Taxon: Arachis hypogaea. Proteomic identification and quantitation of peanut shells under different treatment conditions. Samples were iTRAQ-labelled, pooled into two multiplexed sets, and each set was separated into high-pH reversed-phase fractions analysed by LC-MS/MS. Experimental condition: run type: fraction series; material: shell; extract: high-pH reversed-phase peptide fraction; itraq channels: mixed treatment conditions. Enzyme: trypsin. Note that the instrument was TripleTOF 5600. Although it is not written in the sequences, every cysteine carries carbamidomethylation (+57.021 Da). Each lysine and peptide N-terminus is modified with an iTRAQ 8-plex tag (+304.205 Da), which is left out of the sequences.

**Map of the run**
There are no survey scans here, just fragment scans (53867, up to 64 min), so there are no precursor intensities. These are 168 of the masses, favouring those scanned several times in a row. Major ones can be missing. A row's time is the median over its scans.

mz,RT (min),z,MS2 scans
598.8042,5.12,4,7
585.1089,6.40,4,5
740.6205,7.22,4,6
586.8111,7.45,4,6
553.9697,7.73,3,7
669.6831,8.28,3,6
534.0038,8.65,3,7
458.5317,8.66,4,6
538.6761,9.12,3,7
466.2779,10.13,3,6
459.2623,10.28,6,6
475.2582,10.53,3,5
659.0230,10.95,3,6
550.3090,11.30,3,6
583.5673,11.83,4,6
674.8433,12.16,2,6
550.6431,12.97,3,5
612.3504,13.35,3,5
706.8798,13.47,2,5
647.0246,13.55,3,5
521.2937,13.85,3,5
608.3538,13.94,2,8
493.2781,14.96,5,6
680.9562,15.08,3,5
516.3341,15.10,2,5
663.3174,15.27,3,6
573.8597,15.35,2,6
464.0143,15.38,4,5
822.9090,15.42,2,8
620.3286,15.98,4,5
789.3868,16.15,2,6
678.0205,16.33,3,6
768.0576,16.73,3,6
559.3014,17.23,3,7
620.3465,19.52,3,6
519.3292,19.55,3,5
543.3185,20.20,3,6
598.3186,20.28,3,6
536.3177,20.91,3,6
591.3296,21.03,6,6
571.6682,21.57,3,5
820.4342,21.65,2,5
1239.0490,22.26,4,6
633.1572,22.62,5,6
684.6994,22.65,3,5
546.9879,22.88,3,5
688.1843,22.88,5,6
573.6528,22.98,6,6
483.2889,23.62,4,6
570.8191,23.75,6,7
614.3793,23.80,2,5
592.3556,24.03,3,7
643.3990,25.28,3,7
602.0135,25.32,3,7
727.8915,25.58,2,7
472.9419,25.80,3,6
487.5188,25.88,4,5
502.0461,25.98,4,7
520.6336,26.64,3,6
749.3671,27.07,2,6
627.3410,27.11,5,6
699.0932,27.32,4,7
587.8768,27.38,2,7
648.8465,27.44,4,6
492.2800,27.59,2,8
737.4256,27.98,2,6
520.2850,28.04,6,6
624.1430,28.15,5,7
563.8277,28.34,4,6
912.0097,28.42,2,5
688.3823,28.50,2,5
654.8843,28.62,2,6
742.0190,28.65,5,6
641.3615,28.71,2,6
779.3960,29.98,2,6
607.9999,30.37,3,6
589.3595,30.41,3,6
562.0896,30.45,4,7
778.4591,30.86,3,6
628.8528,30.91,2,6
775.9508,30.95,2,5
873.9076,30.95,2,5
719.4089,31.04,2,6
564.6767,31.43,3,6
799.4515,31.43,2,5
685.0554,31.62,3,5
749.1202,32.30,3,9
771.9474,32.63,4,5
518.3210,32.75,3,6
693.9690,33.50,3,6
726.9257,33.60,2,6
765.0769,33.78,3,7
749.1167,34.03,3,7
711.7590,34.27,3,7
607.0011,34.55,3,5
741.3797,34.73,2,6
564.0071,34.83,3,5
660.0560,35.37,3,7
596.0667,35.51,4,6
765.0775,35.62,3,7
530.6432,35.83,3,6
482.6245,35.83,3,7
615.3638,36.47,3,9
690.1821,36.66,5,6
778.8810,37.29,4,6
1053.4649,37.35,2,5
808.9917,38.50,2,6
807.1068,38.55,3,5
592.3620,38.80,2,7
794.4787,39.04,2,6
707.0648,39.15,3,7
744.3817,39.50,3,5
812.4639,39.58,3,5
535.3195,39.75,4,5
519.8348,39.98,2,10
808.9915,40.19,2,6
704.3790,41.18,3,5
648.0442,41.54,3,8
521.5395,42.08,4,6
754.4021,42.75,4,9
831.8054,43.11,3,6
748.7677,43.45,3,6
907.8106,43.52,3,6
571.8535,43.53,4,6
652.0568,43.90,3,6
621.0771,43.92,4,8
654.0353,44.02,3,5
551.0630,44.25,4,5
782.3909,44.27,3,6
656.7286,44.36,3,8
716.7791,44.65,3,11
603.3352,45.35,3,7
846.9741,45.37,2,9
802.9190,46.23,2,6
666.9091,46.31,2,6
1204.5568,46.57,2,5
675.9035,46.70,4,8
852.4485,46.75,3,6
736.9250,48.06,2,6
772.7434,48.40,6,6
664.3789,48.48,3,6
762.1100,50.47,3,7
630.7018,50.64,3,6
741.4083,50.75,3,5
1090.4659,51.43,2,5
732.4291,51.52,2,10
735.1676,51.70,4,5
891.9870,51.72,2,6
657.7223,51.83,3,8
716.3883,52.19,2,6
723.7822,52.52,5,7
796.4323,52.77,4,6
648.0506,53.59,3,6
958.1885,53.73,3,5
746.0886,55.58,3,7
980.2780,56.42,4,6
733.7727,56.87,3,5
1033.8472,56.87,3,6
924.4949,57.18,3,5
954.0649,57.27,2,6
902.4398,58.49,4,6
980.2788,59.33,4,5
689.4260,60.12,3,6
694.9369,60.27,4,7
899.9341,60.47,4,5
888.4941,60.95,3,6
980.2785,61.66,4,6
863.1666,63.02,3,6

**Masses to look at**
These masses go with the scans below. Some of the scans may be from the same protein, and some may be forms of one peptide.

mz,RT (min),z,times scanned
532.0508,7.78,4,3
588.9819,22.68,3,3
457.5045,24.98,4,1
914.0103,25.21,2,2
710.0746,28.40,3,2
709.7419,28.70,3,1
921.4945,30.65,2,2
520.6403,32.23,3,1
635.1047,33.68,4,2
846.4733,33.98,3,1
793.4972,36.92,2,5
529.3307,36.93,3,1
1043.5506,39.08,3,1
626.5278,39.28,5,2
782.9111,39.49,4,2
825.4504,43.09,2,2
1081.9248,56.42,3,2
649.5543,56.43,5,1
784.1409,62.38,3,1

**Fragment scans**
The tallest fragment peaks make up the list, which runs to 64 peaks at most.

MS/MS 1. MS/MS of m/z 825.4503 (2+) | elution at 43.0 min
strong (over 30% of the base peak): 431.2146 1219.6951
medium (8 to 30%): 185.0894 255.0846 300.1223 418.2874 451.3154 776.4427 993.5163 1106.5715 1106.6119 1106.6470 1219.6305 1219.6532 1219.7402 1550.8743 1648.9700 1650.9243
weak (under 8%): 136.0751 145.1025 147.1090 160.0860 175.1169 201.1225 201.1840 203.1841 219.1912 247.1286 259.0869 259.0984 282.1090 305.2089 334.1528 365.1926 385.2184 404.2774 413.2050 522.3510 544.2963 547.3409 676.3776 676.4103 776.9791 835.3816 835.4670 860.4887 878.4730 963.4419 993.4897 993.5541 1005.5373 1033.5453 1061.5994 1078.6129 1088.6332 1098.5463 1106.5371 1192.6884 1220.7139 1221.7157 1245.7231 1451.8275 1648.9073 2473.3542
Marked peaks:
y4	431.21
b8	1219.65
b7	1106.57
b6	993.52
y4-H2O	413.21
b2	547.34
y2	247.13
y5	544.30
b5	878.47
b3	676.38
Best match: IEETTN[Deamidated]LIPSDI, 0.99

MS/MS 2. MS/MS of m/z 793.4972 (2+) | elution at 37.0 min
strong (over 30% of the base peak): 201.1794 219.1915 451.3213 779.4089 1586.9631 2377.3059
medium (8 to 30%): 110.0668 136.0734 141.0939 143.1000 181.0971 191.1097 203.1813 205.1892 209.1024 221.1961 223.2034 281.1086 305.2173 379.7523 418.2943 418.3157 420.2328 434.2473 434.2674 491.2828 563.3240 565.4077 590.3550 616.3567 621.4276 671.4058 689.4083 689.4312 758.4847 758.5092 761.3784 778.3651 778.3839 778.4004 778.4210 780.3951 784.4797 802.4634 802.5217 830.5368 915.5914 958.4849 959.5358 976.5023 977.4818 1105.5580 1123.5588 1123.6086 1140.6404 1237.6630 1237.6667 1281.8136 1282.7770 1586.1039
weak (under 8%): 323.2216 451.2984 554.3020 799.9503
Marked peaks:
y1	451.32
imm. Y	136.07
b1	418.29
b3	590.36
b6	915.59
b4	689.41
y3	671.41
y4	784.48
Best match: LGDVILGYK, 0.90

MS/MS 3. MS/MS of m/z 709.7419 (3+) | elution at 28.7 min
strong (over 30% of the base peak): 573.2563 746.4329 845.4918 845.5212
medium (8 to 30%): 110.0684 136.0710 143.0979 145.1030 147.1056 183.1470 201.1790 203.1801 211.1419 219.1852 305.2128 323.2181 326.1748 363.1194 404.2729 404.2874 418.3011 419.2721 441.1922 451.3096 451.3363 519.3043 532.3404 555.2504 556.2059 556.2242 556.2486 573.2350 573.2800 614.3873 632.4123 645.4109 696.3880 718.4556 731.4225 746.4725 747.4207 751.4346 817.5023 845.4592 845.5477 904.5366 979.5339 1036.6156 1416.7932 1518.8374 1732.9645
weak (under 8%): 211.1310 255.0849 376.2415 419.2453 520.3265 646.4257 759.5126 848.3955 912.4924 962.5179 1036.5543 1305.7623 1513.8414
Marked peaks:
y1	451.31
y2	614.39
b3	532.34
tag ion	305.21
imm. H	110.07
b7	979.53
b1	418.30
y3	751.43
y5-NH3	904.54
b5	731.42
b7-NH3	962.52
b12	1513.84
Best match: IGGAQFTLNGIHYK, 0.90

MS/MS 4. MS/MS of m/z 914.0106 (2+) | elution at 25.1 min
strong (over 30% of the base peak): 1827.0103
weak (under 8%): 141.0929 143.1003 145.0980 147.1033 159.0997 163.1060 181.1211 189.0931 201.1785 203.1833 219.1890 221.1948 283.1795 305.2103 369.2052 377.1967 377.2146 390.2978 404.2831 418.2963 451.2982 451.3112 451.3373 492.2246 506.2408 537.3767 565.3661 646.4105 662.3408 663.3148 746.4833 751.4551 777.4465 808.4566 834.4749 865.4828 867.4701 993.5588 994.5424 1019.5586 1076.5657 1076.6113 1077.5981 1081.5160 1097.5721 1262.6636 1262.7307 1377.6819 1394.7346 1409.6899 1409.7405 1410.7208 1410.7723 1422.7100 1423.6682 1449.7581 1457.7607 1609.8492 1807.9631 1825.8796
Marked peaks:
precursor	1827.01
b1	418.30
b2	565.37
y5	834.47
y1	451.31
b3	751.46
a1	390.30
y7	1019.56
b6	993.56
b4	808.46
b5	865.48
a2	537.38
y4	777.45
y8	1076.57
y9	1262.66
y10	1409.69
Best match: IFWGGQGPNDK, 0.99

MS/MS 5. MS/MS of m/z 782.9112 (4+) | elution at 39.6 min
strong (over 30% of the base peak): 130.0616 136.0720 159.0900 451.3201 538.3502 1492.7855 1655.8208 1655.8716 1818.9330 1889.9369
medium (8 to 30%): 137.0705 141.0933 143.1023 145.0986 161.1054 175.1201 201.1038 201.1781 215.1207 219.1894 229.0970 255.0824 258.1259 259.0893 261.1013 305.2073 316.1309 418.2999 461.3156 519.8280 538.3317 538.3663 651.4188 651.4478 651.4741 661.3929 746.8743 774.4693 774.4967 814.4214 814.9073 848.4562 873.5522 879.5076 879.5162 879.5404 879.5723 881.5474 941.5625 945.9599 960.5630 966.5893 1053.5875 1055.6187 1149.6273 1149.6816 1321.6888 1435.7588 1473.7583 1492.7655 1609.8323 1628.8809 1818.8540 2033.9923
Marked peaks:
imm. W	159.09
b13	1655.82
b15	1889.94
y1	451.32
y2	538.35
b11	1435.76
b5	873.55
b9	1321.69
y5	879.52
b4	774.47
y7	1053.59
b12	1492.77
b3	661.39
b1	461.32
y10	1473.76
internal SPM	316.13
b12^2	746.87
Best match: RAEIVFEGDGGGYYAWSSPMLSK, 0.99

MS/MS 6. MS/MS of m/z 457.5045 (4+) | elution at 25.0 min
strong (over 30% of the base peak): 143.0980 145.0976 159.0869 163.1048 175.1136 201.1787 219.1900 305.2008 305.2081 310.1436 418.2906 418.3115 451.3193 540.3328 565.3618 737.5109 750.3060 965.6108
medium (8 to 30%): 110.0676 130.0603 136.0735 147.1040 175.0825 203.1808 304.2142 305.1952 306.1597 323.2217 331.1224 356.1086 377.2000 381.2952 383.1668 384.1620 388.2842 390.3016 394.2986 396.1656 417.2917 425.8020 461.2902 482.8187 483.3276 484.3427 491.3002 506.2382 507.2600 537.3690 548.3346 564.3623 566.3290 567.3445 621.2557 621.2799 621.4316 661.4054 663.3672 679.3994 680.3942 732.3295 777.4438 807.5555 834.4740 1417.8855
Same neutral mass as scan 4, in a different charge state and at about the same time. Shared peaks include that scan's b1, b2, y1, y4 and y5.
Marked peaks:
b1	418.29
y1	451.32
b2	565.36
y3	680.39
y2-H2O	548.33
a1	390.30
y5	834.47
y4	777.44
y3-NH3	663.37
a2	537.37
Best match: IFWGGQGPNDK, 0.99

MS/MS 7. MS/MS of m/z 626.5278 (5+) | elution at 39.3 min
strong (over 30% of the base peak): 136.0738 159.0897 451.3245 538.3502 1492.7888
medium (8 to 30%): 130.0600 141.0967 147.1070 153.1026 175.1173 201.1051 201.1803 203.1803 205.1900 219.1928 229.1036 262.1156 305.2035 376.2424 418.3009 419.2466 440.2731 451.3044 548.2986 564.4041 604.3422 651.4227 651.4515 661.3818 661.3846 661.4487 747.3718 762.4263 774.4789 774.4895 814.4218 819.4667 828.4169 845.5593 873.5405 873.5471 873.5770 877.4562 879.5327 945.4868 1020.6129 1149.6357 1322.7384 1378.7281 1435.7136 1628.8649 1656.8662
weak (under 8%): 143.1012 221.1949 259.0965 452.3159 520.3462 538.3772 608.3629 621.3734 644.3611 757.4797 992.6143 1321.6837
Same neutral mass as scan 5, in a different charge state and at about the same time. Recurring here: that scan's b3, b4, b5, b9, b12, y1, y2 and y5.
Marked peaks:
imm. Y	136.07
y2	538.35
b12	1492.79
y1	451.32
imm. W	159.09
b5	873.55
b6	1020.61
y3	651.42
b13^2	828.42
y5	879.53
b7	1149.64
b10	1378.73
b3	661.38
b15^2	945.49
y5^2	440.27
b4	774.48
b9	1321.68
a6	992.61
y2-H2O	520.35
b3-NH3	644.36
Best match: RAEIVFEGDGGGYYAWSSPMLSK, 0.99

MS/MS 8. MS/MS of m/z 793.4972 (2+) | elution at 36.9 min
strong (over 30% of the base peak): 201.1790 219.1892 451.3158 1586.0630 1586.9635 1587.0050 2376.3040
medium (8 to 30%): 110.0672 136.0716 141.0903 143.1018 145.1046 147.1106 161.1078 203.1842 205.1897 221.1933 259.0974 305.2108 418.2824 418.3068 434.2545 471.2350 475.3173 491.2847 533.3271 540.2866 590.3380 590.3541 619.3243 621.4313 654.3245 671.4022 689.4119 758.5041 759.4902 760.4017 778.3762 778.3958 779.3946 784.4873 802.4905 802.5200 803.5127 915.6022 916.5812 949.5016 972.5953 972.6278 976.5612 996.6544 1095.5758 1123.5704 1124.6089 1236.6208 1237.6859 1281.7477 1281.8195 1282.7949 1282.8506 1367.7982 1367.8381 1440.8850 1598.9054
Same precursor as scan 2 and at about the same time. Shared peaks include that scan's b4, y1, y3 and y4.
Marked peaks:
y1	451.32
tag ion	305.21
b4	689.41
b3	590.34
y3	671.40
y6	996.65
y4	784.49
b2	475.32
b5	802.49
b7	972.60
Best match: LGDVILGYK, 0.99

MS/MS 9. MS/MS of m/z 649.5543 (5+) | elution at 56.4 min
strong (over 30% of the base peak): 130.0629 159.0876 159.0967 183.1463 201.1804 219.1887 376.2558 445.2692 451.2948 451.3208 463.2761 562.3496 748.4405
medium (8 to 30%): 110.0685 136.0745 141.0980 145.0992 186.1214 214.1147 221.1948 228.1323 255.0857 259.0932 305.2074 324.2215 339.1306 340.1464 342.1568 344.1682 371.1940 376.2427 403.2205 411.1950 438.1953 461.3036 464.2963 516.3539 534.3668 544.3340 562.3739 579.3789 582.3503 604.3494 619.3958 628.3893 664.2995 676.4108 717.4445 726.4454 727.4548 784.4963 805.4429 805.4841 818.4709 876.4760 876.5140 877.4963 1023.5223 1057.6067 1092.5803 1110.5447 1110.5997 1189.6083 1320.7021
Marked peaks:
b3	562.35
y1	451.32
b2	463.28
b2-H2O	445.27
b4	748.44
b1	376.26
b7	1023.52
b3-H2O	544.33
b5	805.44
b6	876.48
y2	579.38
b8	1110.54
b9-H2O	1189.61
y3	726.45
internal IQE	371.19
b10	1320.70
Best match: ASVWGAM[Oxidation]SPIIQEVALNVDSEFQK, 0.99

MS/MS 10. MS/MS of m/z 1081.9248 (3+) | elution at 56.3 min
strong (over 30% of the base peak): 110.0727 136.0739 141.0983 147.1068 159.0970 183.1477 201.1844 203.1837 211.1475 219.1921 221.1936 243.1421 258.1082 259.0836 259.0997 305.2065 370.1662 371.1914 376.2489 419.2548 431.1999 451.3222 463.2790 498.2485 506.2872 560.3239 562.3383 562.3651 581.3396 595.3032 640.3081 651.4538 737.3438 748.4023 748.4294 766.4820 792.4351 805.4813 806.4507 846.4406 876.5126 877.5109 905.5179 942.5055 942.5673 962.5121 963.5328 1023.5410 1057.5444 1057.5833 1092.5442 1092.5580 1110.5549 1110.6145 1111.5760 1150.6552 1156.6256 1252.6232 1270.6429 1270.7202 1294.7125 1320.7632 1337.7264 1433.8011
The same neutral mass as scan 9, in a different charge state and at about the same time. The peaks in common include that scan's b1, b2, b4, b7, b8 and y1.
Marked peaks:
y1	451.32
b8	1110.55
y6	1057.54
b1	376.25
y5	942.51
b4	748.43
b7	1023.54
b8-H2O	1092.54
y7	1156.63
b2	463.28
y8-H2O	1252.62
internal IQE	371.19
y14^2	962.51
b11	1433.80
y8	1270.64
Best match: ASVWGAM[Oxidation]SPIIQEVALNVDSEFQK, 0.99

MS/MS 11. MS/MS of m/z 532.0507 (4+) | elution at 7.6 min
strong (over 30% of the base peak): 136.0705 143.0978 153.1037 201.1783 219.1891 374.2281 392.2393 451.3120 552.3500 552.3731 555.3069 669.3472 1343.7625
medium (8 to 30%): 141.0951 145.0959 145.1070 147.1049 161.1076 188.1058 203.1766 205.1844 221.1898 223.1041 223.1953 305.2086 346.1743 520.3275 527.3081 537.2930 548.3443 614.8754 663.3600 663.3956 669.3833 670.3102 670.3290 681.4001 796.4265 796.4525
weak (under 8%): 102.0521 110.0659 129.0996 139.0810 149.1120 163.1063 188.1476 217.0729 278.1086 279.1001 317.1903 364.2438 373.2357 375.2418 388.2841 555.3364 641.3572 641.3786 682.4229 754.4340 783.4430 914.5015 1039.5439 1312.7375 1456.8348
Marked peaks:
b3	669.35
b1	392.24
y1	451.31
b2	555.31
y2	552.37
y6	1343.76
tag ion	305.21
internal N[Deamidated]KD	663.36
a2	527.31
y4	796.43
b2-H2O	537.29
y3-H2O	663.40
y5^2	614.88
y3	681.40
y7	1456.83
a1	364.24
a3	641.36
b6-NH3	1312.74
Best match: SYNLN[Deamidated]KDETK, 0.80; alternatively SYNLNKDETK picked at isotope +1, 0.15; alternatively SYN[Deamidated]LNKDETK, 0.05

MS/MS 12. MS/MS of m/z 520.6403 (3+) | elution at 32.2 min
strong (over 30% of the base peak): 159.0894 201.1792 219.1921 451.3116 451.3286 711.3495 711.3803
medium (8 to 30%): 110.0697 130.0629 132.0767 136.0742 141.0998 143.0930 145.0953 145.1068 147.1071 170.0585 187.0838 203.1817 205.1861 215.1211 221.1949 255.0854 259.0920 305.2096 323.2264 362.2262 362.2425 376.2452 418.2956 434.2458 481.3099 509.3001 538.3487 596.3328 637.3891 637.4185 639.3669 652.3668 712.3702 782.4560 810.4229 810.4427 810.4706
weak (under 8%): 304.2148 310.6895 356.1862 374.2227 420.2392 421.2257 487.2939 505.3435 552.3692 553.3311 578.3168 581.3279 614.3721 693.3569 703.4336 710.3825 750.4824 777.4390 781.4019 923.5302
Marked peaks:
imm. W	159.09
y1	451.31
b4	711.35
tag ion	305.21
y2	637.39
b2	509.30
b1	362.23
b5	810.42
a2	481.31
b3	596.33
b6	923.53
y2-NH3^2	310.69
b4-H2O	693.36
y3	750.48
b3-H2O	578.32
Best match: GFSDVLWK, 0.99

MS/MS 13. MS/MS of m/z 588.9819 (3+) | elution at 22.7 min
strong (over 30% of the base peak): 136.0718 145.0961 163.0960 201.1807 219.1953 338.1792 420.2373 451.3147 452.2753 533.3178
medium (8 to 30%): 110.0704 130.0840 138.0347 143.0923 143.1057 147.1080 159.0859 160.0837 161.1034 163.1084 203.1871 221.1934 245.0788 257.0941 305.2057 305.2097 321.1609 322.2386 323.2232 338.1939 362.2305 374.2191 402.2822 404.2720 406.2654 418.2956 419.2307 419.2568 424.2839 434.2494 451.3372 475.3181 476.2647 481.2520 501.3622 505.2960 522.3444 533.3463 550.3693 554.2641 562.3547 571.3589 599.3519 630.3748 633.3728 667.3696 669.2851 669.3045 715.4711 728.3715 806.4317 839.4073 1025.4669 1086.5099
Marked peaks:
y1	451.31
b1	452.28
b2	599.35
a1	424.28
b6	1086.51
a2	571.36
Best match: FFEQDDEVK, 0.90

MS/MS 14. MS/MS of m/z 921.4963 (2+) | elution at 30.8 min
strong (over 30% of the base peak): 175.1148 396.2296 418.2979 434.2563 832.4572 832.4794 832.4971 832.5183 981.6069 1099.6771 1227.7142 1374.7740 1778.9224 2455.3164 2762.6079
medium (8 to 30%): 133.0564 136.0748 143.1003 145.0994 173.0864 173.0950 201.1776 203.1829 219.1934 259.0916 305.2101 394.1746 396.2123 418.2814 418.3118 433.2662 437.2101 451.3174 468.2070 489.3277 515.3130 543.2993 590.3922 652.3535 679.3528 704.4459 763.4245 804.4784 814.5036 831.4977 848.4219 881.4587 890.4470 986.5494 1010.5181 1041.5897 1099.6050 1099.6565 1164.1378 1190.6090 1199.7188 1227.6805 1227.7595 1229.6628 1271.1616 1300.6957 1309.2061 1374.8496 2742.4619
Marked peaks:
b5	832.48
b10	1374.77
b9	1227.71
b1	418.30
imm. Y	136.07
y4	468.21
b7	986.55
b3	590.39
b2	489.33
b8	1099.66
Best match: IATNQPGLQFYTAN, 0.99

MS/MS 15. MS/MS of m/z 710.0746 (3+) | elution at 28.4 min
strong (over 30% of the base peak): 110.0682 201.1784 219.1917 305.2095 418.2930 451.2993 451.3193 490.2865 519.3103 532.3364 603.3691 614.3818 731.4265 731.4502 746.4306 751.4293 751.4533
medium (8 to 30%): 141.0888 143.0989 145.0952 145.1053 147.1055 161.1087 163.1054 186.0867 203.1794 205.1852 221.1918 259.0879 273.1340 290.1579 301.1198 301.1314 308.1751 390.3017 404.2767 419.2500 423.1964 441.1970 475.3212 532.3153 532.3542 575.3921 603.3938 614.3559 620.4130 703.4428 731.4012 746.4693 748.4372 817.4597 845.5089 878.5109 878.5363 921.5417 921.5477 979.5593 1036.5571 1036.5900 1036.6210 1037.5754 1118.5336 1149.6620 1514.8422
Compared with scan 3, the neutral mass is about 1.00 Da heavier. Recurring here: that scan's b1, b3, b5, y1, y2 and y3. Moved by the same mass: that scan's b12 to 1514.84.
Marked peaks:
y2	614.38
b1	418.29
y1	451.32
b4	603.37
b5	731.43
b3	532.34
y3	751.43
a1	390.30
y5	921.55
y6	1036.56
a5	703.44
b7	979.56
y7	1149.66
b2	475.32
internal N[Deamidated]GIH	423.20
internal GGA	186.09
b6	878.51
b12	1514.84
Best match: IGGAQFTLN[Deamidated]GIHYK, 0.98

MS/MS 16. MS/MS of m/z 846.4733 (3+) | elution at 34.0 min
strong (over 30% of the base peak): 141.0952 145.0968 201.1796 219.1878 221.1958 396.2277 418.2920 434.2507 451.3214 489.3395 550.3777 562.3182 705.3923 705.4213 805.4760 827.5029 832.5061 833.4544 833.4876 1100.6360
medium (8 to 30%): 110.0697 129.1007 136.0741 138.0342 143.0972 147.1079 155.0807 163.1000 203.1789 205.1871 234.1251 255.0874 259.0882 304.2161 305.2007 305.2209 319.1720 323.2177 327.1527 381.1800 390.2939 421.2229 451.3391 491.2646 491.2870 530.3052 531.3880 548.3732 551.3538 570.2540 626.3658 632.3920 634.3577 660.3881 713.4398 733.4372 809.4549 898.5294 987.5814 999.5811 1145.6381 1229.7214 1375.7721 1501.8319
Marked peaks:
b1	418.29
internal QPGL	396.23
y1	451.32
b4	705.42
b5	833.45
b8	1100.64
b2	489.34
y2	550.38
y4	827.50
a5	805.48
imm. Y	136.07
b10	1375.77
y5	898.53
y7-NH3	1145.64
y3	713.44
y6-H2O^2	491.29
y6	999.58
Best match: IATN[Deamidated]QPGLQFYTANYVK, 0.95

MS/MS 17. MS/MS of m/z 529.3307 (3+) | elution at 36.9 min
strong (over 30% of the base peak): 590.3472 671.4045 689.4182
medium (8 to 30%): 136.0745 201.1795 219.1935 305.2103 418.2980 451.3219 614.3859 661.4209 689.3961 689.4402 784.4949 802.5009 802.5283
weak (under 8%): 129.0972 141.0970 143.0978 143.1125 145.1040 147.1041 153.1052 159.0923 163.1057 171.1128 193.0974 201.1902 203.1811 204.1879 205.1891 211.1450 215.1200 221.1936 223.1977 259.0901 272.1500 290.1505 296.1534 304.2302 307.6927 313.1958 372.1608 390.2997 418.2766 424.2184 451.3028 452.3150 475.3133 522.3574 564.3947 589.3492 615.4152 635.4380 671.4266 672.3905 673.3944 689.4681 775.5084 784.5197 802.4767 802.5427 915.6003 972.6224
The same neutral mass as scan 2, at another charge and at about the same time. Shared peaks include that scan's b1, b3, b4, y1, y3 and y4.
Marked peaks:
b3	590.35
b4	689.42
y3	671.40
y1	451.32
b5	802.50
imm. Y	136.07
b1	418.30
y2	614.39
y4	784.49
a4	661.42
b7	972.62
b2	475.31
y2^2	307.69
internal LG	171.11
a1	390.30
Best match: LGDVILGYK, 0.99

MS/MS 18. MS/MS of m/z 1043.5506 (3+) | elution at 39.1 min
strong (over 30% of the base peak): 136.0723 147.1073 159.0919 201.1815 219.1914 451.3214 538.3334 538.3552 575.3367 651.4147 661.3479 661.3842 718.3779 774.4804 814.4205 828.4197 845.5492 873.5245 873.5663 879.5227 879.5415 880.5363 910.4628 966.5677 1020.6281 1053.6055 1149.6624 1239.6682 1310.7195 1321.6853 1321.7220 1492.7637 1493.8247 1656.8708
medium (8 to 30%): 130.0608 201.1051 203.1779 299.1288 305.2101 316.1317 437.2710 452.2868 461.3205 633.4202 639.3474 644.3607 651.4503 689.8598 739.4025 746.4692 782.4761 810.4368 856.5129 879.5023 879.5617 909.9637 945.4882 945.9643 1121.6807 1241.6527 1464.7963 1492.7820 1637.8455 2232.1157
The same neutral mass as scan 5, in a different charge state. Recurring here: that scan's b1, b3, b4, b12, y1, y2, y5 and y7.
Marked peaks:
b12	1492.76
y2	538.36
b7	1149.66
b13^2	828.42
imm. W	159.09
y6	966.57
b9	1321.72
b6	1020.63
y9	1310.72
b3	661.38
b14^2 M+1	910.46
y1	451.32
b4	774.48
b11^2	718.38
b7^2	575.34
y8	1239.67
y5	879.52
y7	1053.61
b9^2	661.35
y4	782.48
b14^2	909.96
b10^2	689.86
b15^2	945.49
b3-NH3	644.36
b5-NH3	856.51
b13-H2O	1637.85
internal SPM	316.13
b5^2	437.27
b1	461.32
y3-H2O	633.42
Best match: RAEIVFEGDGGGYYAWSSPMLSK, 0.99

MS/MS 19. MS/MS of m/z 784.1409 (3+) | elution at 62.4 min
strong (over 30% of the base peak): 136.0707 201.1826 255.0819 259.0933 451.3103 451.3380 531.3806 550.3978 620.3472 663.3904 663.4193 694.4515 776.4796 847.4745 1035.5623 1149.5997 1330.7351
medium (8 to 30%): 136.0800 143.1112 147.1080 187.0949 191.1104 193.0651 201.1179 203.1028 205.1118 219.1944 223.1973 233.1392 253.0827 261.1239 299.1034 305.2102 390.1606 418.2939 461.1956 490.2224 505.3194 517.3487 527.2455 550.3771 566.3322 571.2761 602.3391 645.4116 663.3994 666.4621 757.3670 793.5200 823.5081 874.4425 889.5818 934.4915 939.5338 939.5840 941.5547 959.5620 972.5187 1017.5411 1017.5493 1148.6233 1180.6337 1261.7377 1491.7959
Marked peaks:
y1	451.31
b10-H2O	1330.74
y4	776.48
b3	620.35
y5	889.58
b6	934.49
y3	663.40
tag ion	305.21
b8	1148.62
b7-H2O	1017.54
b3-H2O	602.34
b2	505.32
Best match: VTN[Deamidated]WGATLISLLLPDK, 0.95

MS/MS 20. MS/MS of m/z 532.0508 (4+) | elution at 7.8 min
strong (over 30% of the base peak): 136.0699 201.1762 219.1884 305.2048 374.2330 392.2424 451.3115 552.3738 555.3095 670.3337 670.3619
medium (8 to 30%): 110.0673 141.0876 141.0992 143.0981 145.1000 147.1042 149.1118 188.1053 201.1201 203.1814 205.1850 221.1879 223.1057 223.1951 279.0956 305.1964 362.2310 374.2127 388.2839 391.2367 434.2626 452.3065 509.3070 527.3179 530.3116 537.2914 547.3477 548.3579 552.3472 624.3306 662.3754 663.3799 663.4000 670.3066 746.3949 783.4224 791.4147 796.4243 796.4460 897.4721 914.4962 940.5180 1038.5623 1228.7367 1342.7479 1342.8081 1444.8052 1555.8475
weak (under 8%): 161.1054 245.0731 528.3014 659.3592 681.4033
Marked peaks:
b3	670.33
b1	392.24
y1	451.31
y2	552.37
b2	555.31
b4	783.42
y3-H2O	663.40
b2-H2O	537.29
y6-NH3^2	663.38
b7	1444.81
y4	796.45
internal NKD	662.38
a2	527.32
b8-H2O	1555.85
y5	1228.74
b5	897.47
y3	681.40
Best match: SYN[Deamidated]LNKDETK, 0.99

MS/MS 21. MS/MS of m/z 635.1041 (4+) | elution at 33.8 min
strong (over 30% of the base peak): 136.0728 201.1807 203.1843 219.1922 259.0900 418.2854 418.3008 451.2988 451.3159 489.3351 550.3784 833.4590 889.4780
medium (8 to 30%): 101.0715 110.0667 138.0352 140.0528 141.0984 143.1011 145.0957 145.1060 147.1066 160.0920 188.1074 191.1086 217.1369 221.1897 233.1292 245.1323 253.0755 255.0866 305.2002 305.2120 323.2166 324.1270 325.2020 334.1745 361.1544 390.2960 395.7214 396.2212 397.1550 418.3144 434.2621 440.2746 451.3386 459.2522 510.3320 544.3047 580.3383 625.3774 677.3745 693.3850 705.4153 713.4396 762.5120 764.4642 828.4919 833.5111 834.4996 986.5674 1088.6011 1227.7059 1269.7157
Same neutral mass as scan 16, at another charge and at about the same time. The peaks in common include that scan's b1, b2, b4, b5, y1, y2 and y3.
Marked peaks:
y1	451.32
imm. Y	136.07
b2	489.34
b1	418.30
y2	550.38
b5	833.46
tag ion	305.21
internal QPGL	396.22
y3	713.44
a1	390.30
b4	705.42
imm. Q	101.07
Best match: IATN[Deamidated]QPGLQFYTANYVK, 0.70

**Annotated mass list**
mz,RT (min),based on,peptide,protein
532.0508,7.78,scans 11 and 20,SYN[Deamidated]LNKDETK,Cupin type-1 domain-containing protein (A0A445DN63)
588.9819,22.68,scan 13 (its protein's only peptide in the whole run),FFEQDDEVK,Fe2OG dioxygenase domain-containing protein (A0A445AI19) (rests on one peptide)
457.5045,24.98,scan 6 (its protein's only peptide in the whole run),IFWGGQGPNDK,Probable voltage-gated potassium channel subunit beta (A0A445AHB6) (rests on one peptide)
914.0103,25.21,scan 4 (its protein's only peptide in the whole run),IFWGGQGPNDK,Probable voltage-gated potassium channel subunit beta (A0A445AHB6) (rests on one peptide)
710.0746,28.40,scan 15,IGGAQFTLN[Deamidated]GIHYK,Aldose 1-epimerase (A0A444X861)
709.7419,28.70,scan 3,IGGAQFTLNGIHYK,Aldose 1-epimerase (A0A444X861)
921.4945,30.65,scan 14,IATNQPGLQFYTAN,Aldose 1-epimerase (A0A444X861)
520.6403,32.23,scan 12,GFSDVLWK,Aldose 1-epimerase (A0A444X861)
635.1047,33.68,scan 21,IATN[Deamidated]QPGLQFYTANYVK (uncertain),"Aldose 1-epimerase (A0A444X861), if the peptide is right"
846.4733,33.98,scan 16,IATN[Deamidated]QPGLQFYTANYVK,Aldose 1-epimerase (A0A444X861)
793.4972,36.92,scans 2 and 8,LGDVILGYK,a variant or close relative of Aldose 1-epimerase (A0A444X861)
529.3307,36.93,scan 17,LGDVILGYK,a variant or close relative of Aldose 1-epimerase (A0A444X861)
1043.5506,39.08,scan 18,RAEIVFEGDGGGYYAWSSPMLSK,a variant or close relative of Cupin type-1 domain-containing protein (A0A445DN63)
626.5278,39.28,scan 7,RAEIVFEGDGGGYYAWSSPMLSK,a variant or close relative of Cupin type-1 domain-containing protein (A0A445DN63)
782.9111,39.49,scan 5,RAEIVFEGDGGGYYAWSSPMLSK,a variant or close relative of Cupin type-1 domain-containing protein (A0A445DN63)
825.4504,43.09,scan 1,IEETTN[Deamidated]LIPSDI,Cupin type-1 domain-containing protein (A0A445DN63)
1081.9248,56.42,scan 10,ASVWGAM[Oxidation]SPIIQEVALNVDSEFQK,Cupin type-1 domain-containing protein (A0A445DN63)
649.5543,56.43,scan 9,ASVWGAM[Oxidation]SPIIQEVALNVDSEFQK,Cupin type-1 domain-containing protein (A0A445DN63)
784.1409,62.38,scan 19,VTN[Deamidated]WGATLISLLLPDK,Aldose 1-epimerase (A0A444X861)

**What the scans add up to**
- Scans 1, 5, 7, 9, 10, 11, 18 and 20: 4 peptides of Cupin type-1 domain-containing protein (Ahy_A03g010686, A0A445DN63) or of its close relatives.
- Scans 2, 3, 8, 12, 14, 15, 16, 17 and 19: 6 peptides of Aldose 1-epimerase (Ahy_B10g105459, A0A444X861) or of its close relatives. Scan 21 may belong here too.